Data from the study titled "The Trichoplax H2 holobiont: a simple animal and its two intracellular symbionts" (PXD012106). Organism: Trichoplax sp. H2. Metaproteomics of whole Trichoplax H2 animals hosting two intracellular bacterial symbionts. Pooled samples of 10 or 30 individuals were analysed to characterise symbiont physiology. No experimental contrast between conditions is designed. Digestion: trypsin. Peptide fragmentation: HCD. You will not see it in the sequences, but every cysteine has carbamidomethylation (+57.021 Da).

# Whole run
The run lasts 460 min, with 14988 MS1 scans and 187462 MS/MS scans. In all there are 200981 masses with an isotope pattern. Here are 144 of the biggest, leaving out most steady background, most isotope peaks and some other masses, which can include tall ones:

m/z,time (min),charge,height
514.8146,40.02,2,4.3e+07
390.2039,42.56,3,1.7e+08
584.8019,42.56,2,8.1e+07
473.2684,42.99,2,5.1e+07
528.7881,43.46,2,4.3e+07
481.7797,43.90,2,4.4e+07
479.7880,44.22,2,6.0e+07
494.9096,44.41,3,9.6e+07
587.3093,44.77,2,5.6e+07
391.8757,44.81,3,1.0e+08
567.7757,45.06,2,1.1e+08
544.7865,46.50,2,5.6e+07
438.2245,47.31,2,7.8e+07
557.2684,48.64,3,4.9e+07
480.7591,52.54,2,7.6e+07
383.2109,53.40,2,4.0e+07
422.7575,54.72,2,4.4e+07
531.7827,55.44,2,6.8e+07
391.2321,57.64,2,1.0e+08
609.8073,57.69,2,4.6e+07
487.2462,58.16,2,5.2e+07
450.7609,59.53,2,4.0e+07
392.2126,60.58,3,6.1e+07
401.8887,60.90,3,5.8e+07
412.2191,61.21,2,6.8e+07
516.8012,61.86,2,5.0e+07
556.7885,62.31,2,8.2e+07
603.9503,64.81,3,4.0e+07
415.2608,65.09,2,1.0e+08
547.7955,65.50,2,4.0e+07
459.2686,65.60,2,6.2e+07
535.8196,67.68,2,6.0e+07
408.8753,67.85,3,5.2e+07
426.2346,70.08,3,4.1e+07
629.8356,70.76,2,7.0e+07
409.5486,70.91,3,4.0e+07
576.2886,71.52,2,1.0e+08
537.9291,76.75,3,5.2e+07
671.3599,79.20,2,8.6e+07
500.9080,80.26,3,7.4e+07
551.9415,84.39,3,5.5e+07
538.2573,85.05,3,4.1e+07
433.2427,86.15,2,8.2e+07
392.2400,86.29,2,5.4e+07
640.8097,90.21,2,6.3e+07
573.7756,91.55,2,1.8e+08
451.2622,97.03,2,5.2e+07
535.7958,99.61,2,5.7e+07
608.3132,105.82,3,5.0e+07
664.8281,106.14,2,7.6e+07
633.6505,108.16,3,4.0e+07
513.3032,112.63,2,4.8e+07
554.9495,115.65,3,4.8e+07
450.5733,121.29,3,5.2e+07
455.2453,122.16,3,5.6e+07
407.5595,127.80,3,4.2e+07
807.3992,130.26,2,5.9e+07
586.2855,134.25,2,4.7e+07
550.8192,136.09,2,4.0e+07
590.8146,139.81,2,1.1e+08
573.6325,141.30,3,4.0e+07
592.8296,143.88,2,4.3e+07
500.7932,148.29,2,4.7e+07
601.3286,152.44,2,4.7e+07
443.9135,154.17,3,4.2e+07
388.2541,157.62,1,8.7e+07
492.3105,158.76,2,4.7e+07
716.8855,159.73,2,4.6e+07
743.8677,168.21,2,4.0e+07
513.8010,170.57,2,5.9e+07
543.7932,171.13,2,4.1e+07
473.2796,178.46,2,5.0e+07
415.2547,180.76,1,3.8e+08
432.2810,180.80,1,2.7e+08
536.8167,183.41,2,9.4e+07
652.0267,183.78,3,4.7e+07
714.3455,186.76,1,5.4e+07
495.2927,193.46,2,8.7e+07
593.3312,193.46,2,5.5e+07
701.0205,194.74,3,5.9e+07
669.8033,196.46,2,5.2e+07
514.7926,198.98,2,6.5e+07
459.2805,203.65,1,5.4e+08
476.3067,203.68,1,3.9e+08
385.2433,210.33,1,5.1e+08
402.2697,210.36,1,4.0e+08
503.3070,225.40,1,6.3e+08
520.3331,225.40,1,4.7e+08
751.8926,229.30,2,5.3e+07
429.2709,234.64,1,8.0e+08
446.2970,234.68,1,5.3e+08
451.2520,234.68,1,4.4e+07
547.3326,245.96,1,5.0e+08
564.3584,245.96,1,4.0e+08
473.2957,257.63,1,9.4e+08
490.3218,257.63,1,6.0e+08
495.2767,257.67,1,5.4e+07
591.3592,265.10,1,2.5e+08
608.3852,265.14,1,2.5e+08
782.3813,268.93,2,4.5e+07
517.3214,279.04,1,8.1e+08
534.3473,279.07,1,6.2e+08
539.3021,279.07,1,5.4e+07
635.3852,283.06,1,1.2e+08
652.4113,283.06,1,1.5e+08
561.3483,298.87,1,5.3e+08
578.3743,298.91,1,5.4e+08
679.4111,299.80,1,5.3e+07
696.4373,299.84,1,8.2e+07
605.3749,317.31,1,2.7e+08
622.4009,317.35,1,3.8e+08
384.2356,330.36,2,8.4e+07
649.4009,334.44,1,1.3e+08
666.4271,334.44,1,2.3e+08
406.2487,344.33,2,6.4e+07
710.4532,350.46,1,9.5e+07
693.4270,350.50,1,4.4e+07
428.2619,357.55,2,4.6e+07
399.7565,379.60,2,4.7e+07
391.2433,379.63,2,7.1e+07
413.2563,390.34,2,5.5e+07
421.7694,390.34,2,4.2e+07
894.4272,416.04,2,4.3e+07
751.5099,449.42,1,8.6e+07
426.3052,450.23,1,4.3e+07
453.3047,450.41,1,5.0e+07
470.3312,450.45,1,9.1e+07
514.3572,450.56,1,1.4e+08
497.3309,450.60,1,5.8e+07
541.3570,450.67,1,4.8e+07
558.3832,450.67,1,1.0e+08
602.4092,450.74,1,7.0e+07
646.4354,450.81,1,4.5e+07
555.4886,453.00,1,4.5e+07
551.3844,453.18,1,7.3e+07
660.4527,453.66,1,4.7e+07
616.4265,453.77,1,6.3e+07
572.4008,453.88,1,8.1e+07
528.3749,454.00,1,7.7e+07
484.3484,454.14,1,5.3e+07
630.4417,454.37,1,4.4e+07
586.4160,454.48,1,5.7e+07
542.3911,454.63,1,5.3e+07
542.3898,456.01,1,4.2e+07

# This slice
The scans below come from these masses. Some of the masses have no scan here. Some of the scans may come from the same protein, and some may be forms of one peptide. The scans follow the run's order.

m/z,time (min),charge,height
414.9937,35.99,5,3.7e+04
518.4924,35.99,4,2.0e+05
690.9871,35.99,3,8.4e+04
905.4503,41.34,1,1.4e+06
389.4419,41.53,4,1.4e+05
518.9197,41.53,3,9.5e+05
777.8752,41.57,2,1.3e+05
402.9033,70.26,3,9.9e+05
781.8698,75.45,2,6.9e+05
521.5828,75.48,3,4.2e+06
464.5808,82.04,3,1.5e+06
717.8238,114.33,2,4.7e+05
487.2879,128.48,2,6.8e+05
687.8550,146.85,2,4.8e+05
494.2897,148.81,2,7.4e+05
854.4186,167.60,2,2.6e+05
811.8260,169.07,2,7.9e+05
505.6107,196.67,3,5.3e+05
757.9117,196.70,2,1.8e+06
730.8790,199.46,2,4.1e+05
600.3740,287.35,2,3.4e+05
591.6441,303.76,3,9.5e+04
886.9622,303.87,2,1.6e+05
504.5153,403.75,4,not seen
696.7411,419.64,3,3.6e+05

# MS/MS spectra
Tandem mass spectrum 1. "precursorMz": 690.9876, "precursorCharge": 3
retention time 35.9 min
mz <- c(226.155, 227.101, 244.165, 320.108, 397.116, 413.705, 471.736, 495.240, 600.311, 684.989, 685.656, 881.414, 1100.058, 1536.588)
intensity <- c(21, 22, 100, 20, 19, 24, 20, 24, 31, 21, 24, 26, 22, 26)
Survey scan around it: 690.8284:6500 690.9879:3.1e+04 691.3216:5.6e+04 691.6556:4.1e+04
Candidate: RADKEPEYNSQDQEHPK
Assignment confidence: 90%
Assignments:
226.155 y2-H2O
227.101 internal EP
244.165 y2
413.705 b7 2+
495.240 b8 2+
600.311 b5
684.989 precursor-H2O 3+
881.414 y7

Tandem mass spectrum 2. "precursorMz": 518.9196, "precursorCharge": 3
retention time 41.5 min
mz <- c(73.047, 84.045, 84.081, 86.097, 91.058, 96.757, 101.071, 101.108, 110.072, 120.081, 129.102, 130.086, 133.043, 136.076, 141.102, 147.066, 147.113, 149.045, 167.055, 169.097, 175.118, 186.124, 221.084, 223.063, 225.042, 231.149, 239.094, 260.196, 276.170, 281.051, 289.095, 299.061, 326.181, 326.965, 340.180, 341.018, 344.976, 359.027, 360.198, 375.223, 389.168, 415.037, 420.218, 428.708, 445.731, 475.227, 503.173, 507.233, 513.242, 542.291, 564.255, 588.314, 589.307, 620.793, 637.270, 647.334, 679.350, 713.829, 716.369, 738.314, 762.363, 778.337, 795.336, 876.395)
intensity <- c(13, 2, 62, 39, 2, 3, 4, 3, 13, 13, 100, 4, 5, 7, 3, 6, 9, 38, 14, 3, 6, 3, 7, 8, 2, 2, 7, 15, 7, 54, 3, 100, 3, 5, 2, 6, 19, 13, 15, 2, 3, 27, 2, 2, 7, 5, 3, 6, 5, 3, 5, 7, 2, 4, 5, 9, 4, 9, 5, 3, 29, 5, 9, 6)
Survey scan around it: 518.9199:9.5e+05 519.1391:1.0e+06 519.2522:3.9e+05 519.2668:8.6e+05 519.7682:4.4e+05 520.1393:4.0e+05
Candidate: KGEIGGHCQLDGQR
Assignment confidence: 99%
Assignments:
84.045 imm E-H2O
84.081 imm K-NH3
86.097 imm L/I
101.071 imm Q
101.108 a1
110.072 imm H
133.043 imm C(cam)
169.097 b2-NH3
175.118 y1
186.124 b2
340.180 b7 2+
360.198 y3
475.227 y4
507.233 y8 2+
513.242 precursor-NH3 3+
542.291 b6
564.255 y10 2+
588.314 y5
620.793 y11 2+
679.350 b7
713.829 y13 2+
716.369 y6
876.395 y7
Likely also present: FKDGSQDLK/2 at m/z 519.27, with y1 147.113, y2 260.196, b2 276.170, y3 375.223, y6 647.334, y7 762.363, b7 778.337

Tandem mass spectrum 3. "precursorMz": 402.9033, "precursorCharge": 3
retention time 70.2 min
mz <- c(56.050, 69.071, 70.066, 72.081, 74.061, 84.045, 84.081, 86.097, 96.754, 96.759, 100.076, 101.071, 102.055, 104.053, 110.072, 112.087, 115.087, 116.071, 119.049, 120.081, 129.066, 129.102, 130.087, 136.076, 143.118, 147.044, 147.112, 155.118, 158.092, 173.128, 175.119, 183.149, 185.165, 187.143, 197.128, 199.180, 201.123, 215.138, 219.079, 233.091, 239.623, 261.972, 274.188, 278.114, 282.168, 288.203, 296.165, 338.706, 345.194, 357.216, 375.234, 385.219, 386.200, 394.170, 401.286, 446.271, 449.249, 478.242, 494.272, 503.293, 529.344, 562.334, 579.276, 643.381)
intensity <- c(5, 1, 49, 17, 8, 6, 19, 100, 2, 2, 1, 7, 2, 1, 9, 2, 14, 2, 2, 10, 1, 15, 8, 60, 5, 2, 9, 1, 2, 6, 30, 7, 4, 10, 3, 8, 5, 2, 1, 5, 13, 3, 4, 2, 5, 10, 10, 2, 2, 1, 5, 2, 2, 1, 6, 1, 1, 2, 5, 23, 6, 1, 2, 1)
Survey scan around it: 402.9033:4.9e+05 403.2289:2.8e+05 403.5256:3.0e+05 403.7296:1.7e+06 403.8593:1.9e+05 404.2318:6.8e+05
Candidate: KHDIPIGASIR
Assignment confidence: 99%
Assignments:
70.066 imm P
84.081 imm K-NH3
86.097 imm L/I
101.071 internal GA-CO
110.072 imm H
112.087 imm R-NH3
129.066 internal GA
158.092 y1-NH3
173.128 internal SI-CO
175.119 y1
201.123 internal SI
288.203 y2
296.165 b5 2+
357.216 y7 2+
375.234 y3
446.271 y4
494.272 b4
503.293 y5

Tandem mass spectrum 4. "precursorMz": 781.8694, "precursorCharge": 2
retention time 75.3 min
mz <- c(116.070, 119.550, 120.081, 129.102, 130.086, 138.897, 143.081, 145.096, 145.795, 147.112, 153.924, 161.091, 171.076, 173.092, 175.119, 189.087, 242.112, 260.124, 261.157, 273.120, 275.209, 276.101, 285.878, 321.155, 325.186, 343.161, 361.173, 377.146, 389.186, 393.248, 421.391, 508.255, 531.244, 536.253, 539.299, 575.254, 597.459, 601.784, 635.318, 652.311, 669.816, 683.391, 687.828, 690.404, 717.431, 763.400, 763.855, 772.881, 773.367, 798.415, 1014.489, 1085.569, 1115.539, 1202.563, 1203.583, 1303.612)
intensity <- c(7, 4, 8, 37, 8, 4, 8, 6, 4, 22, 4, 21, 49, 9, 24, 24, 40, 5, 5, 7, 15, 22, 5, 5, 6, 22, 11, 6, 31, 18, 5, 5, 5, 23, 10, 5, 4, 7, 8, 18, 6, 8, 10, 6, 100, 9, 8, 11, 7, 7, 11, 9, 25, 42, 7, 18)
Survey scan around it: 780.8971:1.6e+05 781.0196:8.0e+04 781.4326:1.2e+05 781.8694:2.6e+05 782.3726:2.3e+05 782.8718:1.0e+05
Candidate: STATSTSEDNFFKK
Assignment confidence: 99%
Assignments:
120.081 imm F
129.102 y1-H2O
130.086 y1-NH3
145.096 internal TA-CO
147.112 y1
161.091 a2
171.076 b2-H2O
173.092 internal TA
189.087 b2
242.112 b3-H2O
260.124 b3
275.209 y2
343.161 b4-H2O
361.173 b4
377.146 internal DNF
531.244 b6-H2O
601.784 y10 2+
652.311 y11 2+
683.391 y5
687.828 y12 2+
773.367 precursor-NH3 2+
798.415 y6
1014.489 y8
1115.539 y9
1202.563 y10
1303.612 y11

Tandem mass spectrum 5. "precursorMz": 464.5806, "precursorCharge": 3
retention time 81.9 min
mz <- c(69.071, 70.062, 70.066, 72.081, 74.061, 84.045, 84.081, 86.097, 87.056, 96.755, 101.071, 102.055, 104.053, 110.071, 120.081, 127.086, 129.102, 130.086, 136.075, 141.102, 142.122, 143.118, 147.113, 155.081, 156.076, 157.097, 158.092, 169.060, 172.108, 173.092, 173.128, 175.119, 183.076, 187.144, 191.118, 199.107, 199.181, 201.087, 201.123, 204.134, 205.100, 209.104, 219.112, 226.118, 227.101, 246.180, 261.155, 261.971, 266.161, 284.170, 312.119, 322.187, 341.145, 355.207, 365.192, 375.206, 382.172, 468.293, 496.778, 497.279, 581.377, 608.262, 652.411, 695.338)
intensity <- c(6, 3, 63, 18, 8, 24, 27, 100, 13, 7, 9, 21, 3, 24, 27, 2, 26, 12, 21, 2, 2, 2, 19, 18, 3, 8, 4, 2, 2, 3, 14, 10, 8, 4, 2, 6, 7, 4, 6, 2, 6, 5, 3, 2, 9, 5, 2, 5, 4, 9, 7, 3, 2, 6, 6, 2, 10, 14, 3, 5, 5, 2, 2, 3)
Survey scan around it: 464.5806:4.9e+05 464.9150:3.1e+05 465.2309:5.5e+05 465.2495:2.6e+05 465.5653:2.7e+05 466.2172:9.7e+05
Candidate: QAEAPENAILAHK
Assignment confidence: 99%
Assignments:
70.066 imm P
74.061 y1 2+
84.045 imm E-H2O
84.081 imm K-NH3
86.097 imm L/I
87.056 imm N
101.071 a1
102.055 imm E
110.071 imm H
129.102 y1-H2O
130.086 y1-NH3
147.113 y1
172.108 a2
173.092 internal AE-CO
183.076 b2-NH3
199.107 internal PE-CO
201.087 internal AE
209.104 internal AH
227.101 internal PE
266.161 y2-H2O
284.170 y2
312.119 b3-NH3
322.187 internal LAH
341.145 internal PEN
355.207 y3
382.172 b4-H2O
468.293 y4
496.778 y9 2+
581.377 y5
608.262 b6-H2O
652.411 y6

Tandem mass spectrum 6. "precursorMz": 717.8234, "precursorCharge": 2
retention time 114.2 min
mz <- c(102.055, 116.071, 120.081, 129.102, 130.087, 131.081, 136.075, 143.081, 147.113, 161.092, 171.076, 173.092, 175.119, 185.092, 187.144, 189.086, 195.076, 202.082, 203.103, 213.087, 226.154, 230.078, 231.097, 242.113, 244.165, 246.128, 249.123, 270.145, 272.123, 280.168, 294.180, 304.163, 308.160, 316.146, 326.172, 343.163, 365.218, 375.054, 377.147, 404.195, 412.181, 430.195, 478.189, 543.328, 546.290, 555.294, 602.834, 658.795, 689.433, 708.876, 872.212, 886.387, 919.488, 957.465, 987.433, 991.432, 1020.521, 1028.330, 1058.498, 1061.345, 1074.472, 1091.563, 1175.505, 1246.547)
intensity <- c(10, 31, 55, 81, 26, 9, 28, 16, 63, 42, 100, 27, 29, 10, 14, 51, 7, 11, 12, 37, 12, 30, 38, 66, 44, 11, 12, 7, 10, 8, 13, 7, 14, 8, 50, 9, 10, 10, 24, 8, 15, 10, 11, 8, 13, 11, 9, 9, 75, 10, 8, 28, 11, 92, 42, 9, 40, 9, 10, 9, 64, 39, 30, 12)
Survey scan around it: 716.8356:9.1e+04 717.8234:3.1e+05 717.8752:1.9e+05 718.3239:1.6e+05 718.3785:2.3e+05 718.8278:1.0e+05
Against scan 4, the neutral mass is about 128.09 Da lighter. Recurring here: that scan's b2 and y1. Shifted by that mass: that scan's y5 to 555.294 (y4 here), y8 to 886.387 (y7 here), y9 to 987.433 (y8 here), y10 to 1074.472 (y9 here), y11 to 1175.505 (y10 here).
Candidate: STATSTSEDNFFK
Assignment confidence: 99%
Assignments:
102.055 imm E
120.081 imm F
129.102 y1-H2O
130.087 y1-NH3
147.113 y1
161.092 a2
171.076 b2-H2O
189.086 b2
242.113 b3-H2O
294.180 y2
343.163 b4-H2O
377.147 internal DNF
430.195 b5-H2O
555.294 y4
886.387 y7
987.433 y8
1074.472 y9
1175.505 y10
1246.547 y11
Likely also present: ETIATDDPKVAFK/2 at m/z 717.88, with b2 231.097, y3 365.218, y6 689.433, y8 919.488, y10 1091.563

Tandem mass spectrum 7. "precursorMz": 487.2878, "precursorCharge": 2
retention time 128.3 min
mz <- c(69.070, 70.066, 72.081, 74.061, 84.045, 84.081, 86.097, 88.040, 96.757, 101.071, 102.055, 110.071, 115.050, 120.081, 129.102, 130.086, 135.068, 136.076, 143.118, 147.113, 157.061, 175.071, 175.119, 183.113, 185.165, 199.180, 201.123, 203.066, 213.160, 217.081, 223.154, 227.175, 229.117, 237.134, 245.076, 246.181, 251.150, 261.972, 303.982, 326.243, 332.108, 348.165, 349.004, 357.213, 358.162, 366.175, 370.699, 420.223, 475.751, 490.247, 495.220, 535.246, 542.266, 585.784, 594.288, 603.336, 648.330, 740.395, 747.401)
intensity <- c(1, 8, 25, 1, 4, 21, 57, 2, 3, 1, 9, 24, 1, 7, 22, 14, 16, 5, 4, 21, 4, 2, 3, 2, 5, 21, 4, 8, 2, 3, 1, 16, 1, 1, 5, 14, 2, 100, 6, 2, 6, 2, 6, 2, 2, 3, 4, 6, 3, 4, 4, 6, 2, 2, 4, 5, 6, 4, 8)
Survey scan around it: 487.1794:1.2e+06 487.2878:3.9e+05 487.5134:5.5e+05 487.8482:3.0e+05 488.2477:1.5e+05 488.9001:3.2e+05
Candidate: ILVIDSTGR
Assignment confidence: 99%
Assignments:
72.081 imm V
74.061 imm T
86.097 imm L/I
88.040 imm D
175.119 y1
199.180 a2
227.175 b2
326.243 b3
420.223 y4
535.246 y5
648.330 y6
747.401 y7

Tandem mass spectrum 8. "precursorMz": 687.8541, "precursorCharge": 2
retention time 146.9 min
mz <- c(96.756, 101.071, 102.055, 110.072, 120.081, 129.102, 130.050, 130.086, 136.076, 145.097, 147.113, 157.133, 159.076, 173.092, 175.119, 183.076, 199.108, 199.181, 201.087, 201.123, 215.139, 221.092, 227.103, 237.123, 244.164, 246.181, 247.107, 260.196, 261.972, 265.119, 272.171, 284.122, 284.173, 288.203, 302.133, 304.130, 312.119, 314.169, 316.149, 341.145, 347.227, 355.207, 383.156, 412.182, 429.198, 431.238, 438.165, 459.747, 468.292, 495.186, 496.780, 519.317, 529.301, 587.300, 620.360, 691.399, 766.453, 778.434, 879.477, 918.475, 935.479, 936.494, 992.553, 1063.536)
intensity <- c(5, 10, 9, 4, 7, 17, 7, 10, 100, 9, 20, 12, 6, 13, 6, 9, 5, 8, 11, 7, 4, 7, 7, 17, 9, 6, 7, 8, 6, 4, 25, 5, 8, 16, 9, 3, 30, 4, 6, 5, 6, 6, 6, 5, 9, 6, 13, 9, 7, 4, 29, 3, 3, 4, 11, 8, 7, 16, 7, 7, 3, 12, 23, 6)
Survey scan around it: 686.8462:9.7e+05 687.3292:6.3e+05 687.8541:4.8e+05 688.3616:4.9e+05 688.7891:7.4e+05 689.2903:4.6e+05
Compared with scan 5, the neutral mass is about 17.03 Da lighter. The peaks in common include that scan's y1, y2, y3, y4 and y9 2+.
Candidate: [Gln->pyro-Glu]-QAEAPENAILAHK
Assignment confidence: 99%
Assignments:
101.071 imm Q
102.055 imm E
110.072 imm H
129.102 y1-H2O
130.086 y1-NH3
147.113 y1
183.076 b2
284.122 a3
284.173 y2
312.119 b3
341.145 internal PEN
355.207 y3
383.156 b4
412.182 internal APEN
468.292 y4
496.780 y9 2+
766.453 y7
992.553 y9

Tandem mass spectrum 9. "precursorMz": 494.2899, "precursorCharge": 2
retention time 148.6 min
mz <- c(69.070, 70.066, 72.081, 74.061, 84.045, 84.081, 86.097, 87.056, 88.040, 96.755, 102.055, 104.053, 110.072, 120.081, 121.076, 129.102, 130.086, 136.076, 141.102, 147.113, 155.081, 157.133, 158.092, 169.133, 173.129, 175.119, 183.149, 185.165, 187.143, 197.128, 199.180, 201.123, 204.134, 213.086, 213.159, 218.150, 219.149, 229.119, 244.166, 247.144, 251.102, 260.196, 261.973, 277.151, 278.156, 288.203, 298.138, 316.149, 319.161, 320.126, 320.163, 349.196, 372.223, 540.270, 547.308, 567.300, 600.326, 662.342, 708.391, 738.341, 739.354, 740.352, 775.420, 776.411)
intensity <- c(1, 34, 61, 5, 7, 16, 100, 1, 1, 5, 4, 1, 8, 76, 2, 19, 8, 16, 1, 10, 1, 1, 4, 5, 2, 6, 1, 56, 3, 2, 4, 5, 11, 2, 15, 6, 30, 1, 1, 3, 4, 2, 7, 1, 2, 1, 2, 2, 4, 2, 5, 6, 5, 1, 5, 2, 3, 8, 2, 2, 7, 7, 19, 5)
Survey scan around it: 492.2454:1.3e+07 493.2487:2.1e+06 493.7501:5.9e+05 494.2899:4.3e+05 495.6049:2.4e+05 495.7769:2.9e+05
Candidate: VILDSLEAK
Assignment confidence: 99%
Assignments:
72.081 imm V
84.045 imm E-H2O
84.081 imm K-NH3
86.097 imm L/I
88.040 imm D
102.055 imm E
129.102 y1-H2O
130.086 y1-NH3
147.113 y1
185.165 a2
201.123 y2-NH3
213.159 b2
218.150 y2
229.119 internal LD
298.138 internal LDS-H2O
316.149 internal LDS
547.308 y5
775.420 y7

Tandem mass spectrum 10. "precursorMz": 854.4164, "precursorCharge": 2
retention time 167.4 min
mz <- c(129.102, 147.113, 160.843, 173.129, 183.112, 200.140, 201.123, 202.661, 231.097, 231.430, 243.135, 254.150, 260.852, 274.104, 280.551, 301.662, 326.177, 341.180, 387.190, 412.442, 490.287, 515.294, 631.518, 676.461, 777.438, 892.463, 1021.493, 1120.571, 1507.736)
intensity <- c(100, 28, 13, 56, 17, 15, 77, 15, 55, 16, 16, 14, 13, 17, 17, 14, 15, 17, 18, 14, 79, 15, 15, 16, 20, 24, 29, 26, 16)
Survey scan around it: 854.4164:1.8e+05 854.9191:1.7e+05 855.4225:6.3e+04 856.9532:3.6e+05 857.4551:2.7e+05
Candidate: ISADNSVEDSSIKTEL
Assignment confidence: 90%
Assignments:
173.129 a2
183.112 b2-H2O
201.123 b2
231.097 internal TE
243.135 y2-H2O
254.150 b3-H2O
274.104 internal SAD
387.190 b4
490.287 y4
777.438 y7
892.463 y8
1021.493 y9
1120.571 y10
1507.736 y14

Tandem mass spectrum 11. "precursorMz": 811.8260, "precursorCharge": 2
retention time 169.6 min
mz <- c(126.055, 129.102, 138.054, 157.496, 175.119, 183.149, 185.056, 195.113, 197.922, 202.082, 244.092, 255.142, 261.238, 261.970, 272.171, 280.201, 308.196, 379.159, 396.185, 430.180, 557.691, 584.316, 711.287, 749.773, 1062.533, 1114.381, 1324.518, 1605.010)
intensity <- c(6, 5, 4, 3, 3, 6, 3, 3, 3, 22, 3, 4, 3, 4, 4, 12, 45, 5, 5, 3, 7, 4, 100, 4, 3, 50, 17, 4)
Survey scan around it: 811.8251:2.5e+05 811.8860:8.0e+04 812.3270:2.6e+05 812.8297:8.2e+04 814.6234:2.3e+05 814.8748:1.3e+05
Candidate: no confident match

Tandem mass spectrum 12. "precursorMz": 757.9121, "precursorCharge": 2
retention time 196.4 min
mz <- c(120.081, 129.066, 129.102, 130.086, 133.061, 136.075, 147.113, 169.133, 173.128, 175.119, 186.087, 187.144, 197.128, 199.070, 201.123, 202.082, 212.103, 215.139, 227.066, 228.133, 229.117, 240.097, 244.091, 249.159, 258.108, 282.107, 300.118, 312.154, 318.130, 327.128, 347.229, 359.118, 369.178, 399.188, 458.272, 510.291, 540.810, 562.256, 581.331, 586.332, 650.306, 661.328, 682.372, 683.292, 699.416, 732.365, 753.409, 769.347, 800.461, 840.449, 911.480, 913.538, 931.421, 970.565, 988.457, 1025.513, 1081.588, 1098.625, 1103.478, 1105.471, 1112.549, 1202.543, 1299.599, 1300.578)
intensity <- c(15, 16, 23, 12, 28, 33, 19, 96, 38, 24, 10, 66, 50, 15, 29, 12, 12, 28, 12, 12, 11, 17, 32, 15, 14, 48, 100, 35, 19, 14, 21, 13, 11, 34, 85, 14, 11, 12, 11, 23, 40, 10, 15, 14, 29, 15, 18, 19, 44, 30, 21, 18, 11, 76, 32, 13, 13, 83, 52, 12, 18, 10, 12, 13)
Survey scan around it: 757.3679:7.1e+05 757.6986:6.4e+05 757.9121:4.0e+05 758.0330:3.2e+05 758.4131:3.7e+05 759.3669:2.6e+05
Candidate: DTTVQGLTLQPSVR
Assignment confidence: 99%
Assignments:
175.119 y1
199.070 b2-H2O
300.118 b3-H2O
318.130 b3
399.188 b4-H2O
458.272 y4
540.810 y10-H2O 2+
586.332 y5
699.416 y6
800.461 y7
911.480 b9-H2O
913.538 y8
970.565 y9
1081.588 y10-NH3
1098.625 y10

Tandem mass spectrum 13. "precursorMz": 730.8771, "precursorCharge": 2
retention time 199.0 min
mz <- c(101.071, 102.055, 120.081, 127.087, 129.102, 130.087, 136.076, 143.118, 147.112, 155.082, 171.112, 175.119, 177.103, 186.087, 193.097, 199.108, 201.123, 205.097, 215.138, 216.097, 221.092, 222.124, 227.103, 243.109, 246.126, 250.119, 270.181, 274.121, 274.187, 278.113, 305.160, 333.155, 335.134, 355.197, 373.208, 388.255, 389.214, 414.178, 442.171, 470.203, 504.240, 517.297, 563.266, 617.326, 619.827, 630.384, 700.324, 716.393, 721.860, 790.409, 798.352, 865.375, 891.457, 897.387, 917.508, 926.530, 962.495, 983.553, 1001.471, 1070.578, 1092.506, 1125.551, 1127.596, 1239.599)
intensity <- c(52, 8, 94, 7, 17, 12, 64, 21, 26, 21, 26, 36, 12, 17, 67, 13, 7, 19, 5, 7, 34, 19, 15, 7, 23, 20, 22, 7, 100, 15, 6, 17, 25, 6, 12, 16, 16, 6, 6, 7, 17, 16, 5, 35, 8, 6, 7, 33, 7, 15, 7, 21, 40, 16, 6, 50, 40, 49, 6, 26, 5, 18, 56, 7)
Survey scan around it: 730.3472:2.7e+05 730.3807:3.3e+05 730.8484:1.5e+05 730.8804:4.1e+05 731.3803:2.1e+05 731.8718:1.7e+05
Candidate: not identified
Part of the spectrum fits: GYNYATCLEGALK/2 at m/z 730.35, with y1 147.112, b2 221.092, b3 335.134, y4 388.255, y5 517.297, y6 630.384, y7 790.409, y8 891.457, y9 962.495, y11 1239.599

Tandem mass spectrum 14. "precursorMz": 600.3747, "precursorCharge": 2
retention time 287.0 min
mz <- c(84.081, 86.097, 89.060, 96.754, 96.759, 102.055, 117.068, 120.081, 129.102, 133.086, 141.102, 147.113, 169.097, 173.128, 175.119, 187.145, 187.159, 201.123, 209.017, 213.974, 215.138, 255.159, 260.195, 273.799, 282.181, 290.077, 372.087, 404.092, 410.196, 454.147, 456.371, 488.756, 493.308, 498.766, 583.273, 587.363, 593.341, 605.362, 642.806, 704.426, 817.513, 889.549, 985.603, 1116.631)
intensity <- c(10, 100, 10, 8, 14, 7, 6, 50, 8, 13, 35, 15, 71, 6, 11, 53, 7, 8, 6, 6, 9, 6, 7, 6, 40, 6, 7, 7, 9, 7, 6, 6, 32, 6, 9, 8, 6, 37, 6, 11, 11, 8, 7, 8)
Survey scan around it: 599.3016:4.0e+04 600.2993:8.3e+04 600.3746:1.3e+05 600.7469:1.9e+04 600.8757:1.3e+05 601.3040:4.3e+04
Candidate: TLPAIVPFTLK
Assignment confidence: 99%
Assignments:
84.081 imm K-NH3
86.097 imm L/I
120.081 imm F
129.102 y1-H2O
141.102 internal PA-CO
147.113 y1
169.097 internal PA
187.145 a2
215.138 b2
260.195 y2
282.181 internal LPA
493.308 y9 2+
605.362 y5
704.426 y6
817.513 y7
985.603 y9

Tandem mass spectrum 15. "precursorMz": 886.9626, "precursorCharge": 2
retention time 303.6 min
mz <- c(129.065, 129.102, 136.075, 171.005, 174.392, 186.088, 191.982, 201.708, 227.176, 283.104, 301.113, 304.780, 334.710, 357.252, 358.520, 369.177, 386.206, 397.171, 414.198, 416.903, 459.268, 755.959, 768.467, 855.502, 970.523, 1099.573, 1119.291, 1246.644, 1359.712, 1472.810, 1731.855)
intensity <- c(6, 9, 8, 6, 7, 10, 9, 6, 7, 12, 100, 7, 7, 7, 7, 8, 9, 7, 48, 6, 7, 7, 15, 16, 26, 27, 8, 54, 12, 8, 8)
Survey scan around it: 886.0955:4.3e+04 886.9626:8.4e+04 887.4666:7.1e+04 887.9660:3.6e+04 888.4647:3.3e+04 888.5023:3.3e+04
Candidate: DGQIIFEDSPLVNAVR
Assignment confidence: 99%
Assignments:
186.088 internal GQ
227.176 internal II
283.104 b3-H2O
301.113 b3
397.171 b4-NH3
414.198 b4
459.268 y4
768.467 y7
855.502 y8
970.523 y9
1099.573 y10
1246.644 y11
1359.712 y12
1472.810 y13

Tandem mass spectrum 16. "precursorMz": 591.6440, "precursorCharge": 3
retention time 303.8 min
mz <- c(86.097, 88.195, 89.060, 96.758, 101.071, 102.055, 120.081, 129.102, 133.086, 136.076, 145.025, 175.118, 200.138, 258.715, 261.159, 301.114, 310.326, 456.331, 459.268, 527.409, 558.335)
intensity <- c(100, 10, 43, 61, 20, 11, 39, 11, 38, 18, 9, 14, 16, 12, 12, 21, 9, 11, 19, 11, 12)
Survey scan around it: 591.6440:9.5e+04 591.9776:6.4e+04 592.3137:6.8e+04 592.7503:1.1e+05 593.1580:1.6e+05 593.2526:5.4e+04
Candidate: DGQIIFEDSPLVNAVR
Assignment confidence: 90%
Assignments:
86.097 imm L/I
101.071 imm Q
102.055 imm E
120.081 imm F
175.118 y1
261.159 internal IF
301.114 b3
459.268 y4
558.335 y5

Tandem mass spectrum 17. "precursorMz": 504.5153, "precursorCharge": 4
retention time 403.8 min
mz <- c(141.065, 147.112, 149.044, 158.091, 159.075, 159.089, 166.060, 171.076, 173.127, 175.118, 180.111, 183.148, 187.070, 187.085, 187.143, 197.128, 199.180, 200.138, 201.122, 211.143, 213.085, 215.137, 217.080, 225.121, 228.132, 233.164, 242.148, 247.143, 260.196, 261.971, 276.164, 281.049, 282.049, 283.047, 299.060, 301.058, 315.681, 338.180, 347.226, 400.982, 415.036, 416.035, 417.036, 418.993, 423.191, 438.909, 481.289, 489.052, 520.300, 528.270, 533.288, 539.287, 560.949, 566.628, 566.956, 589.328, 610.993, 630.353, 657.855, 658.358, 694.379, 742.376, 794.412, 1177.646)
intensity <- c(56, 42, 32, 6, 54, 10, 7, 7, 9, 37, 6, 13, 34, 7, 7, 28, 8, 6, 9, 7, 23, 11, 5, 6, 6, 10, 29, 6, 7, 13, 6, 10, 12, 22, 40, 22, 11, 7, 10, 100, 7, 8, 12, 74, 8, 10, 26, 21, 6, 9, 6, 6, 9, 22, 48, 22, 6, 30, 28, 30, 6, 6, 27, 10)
Candidate: GELQSWHSELRPFTSLK
Assignment confidence: 99%
Assignments:
147.112 y1
159.075 a2
159.089 imm W
187.070 b2
260.196 y2
347.226 y3
438.909 y11 3+
481.289 y8 2+
589.328 y10 2+
657.855 y11 2+
658.358 y11 2+ isotope
742.376 y12-NH3 2+
794.412 y13 2+
1177.646 y10

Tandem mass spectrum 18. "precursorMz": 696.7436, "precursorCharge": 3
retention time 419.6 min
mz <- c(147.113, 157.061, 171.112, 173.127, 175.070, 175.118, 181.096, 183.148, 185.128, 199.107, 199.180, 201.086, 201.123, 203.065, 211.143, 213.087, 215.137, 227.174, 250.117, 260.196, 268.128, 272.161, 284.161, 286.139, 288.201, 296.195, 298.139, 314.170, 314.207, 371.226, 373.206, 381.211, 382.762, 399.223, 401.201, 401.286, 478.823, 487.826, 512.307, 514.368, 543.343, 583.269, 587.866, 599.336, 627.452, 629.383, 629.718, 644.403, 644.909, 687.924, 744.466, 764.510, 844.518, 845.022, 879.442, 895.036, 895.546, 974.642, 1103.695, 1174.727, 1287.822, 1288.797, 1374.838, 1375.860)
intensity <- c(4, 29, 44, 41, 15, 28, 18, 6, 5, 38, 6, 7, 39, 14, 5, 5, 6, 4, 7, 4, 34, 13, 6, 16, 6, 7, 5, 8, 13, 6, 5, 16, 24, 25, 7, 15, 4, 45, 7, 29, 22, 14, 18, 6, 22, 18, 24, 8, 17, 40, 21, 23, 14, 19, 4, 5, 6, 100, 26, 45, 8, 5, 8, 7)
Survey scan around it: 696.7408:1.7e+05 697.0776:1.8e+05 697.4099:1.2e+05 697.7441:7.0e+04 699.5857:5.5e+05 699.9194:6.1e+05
Candidate: SDPTSLLSIAEPIHLLLIR
Assignment confidence: 99%
Assignments:
171.112 internal PT-CO
173.127 internal SL-CO
175.070 a2
175.118 y1
181.096 internal PT-H2O
183.148 internal PI-CO
185.128 internal IA
199.107 internal PT
199.180 internal LL-CO
201.086 internal AE
201.123 internal SL
203.065 b2
211.143 internal PI
213.087 internal DP
227.174 internal LL
268.128 internal PTS-H2O
272.161 internal SIA
286.139 internal PTS
288.201 y2
296.195 internal SLL-H2O
298.139 internal AEP
314.170 internal IAE
314.207 internal SLL
382.762 y6 2+
399.223 internal PTSL
401.201 internal SIAE
401.286 y3
487.826 y8 2+
512.307 internal PTSLL
514.368 y4
543.343 y9-H2O 2+
583.269 b6-H2O
587.866 y10 2+
599.336 internal PTSLLS
627.452 y5
629.383 y17 3+
629.718 y17 3+ isotope
644.403 y11 2+
687.924 y12 2+
744.466 y13 2+
764.510 y6
844.518 y15 2+
845.022 y15 2+ isotope
895.036 y16 2+
895.546 y16 2+ isotope
974.642 y8
1103.695 y9
1174.727 y10
1287.822 y11
1374.838 y12

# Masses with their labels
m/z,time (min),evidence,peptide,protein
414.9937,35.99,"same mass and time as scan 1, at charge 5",RADKEPEYNSQDQEHPK,von Willebrand factor A domain-containing protein 8 (B3RLQ7)
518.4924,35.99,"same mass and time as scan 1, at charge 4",RADKEPEYNSQDQEHPK,von Willebrand factor A domain-containing protein 8 (B3RLQ7)
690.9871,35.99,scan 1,RADKEPEYNSQDQEHPK,von Willebrand factor A domain-containing protein 8 (B3RLQ7)
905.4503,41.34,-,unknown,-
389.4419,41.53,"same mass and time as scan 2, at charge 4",KGEIGGHCQLDGQR,EGF domain-specific O-linked N-acetylglucosamine transferase (B3SBL4)
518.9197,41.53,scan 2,KGEIGGHCQLDGQR,EGF domain-specific O-linked N-acetylglucosamine transferase (B3SBL4)
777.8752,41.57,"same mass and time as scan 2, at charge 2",KGEIGGHCQLDGQR,EGF domain-specific O-linked N-acetylglucosamine transferase (B3SBL4)
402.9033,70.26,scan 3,KHDIPIGASIR,von Willebrand factor A domain-containing protein 8 (B3RLQ7)
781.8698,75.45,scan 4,STATSTSEDNFFKK,Uncharacterized protein (B3RU87)
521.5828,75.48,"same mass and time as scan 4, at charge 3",STATSTSEDNFFKK,Uncharacterized protein (B3RU87)
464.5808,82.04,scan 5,QAEAPENAILAHK,von Willebrand factor A domain-containing protein 8 (B3RLQ7)
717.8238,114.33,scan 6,STATSTSEDNFFK,Uncharacterized protein (B3RU87)
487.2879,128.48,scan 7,ILVIDSTGR,von Willebrand factor A domain-containing protein 8 (B3RLQ7)
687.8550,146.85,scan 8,[Gln->pyro-Glu]-QAEAPENAILAHK,von Willebrand factor A domain-containing protein 8 (B3RLQ7)
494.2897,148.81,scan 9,VILDSLEAK,von Willebrand factor A domain-containing protein 8 (B3RLQ7)
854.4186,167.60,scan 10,ISADNSVEDSSIKTEL,EGF domain-specific O-linked N-acetylglucosamine transferase (B3SBL4)
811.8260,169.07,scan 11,unknown,-
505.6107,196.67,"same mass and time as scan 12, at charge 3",DTTVQGLTLQPSVR,von Willebrand factor A domain-containing protein 8 (B3RLQ7)
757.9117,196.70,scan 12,DTTVQGLTLQPSVR,von Willebrand factor A domain-containing protein 8 (B3RLQ7)
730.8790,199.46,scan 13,unknown,-
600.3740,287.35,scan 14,TLPAIVPFTLK,Uncharacterized protein (B3RU87)
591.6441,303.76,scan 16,DGQIIFEDSPLVNAVR,von Willebrand factor A domain-containing protein 8 (B3RLQ7)
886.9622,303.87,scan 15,DGQIIFEDSPLVNAVR,von Willebrand factor A domain-containing protein 8 (B3RLQ7)
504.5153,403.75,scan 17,GELQSWHSELRPFTSLK,EGF domain-specific O-linked N-acetylglucosamine transferase (B3SBL4)
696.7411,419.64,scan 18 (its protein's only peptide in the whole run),SDPTSLLSIAEPIHLLLIR,Centrosomal protein of 76 kDa (B3RJ21) (rests on one peptide)

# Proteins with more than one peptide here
- Scans 1, 3, 5, 7, 8, 9, 12, 15 and 16: 7 peptides of von Willebrand factor A domain-containing protein 8 (TRIADDRAFT_52086, B3RLQ7, Trichoplax adhaerens). These scans cover residues 787-816, 860-872, 999-1009, 1419-1427, 1578-1586 and 1620-1636 of its 1828 residues.
- Scans 2, 10 and 17: 3 peptides of EGF domain-specific O-linked N-acetylglucosamine transferase (TRIADDRAFT_32818, B3SBL4, Trichoplax adhaerens). These scans cover residues 130-143, 152-168 and 469-484 of its 484 residues.
- Scans 4, 6 and 14: 3 peptides of Uncharacterized protein (TRIADDRAFT_63107, B3RU87, Trichoplax adhaerens). These scans cover residues 2-15 and 76-86 of its 139 residues.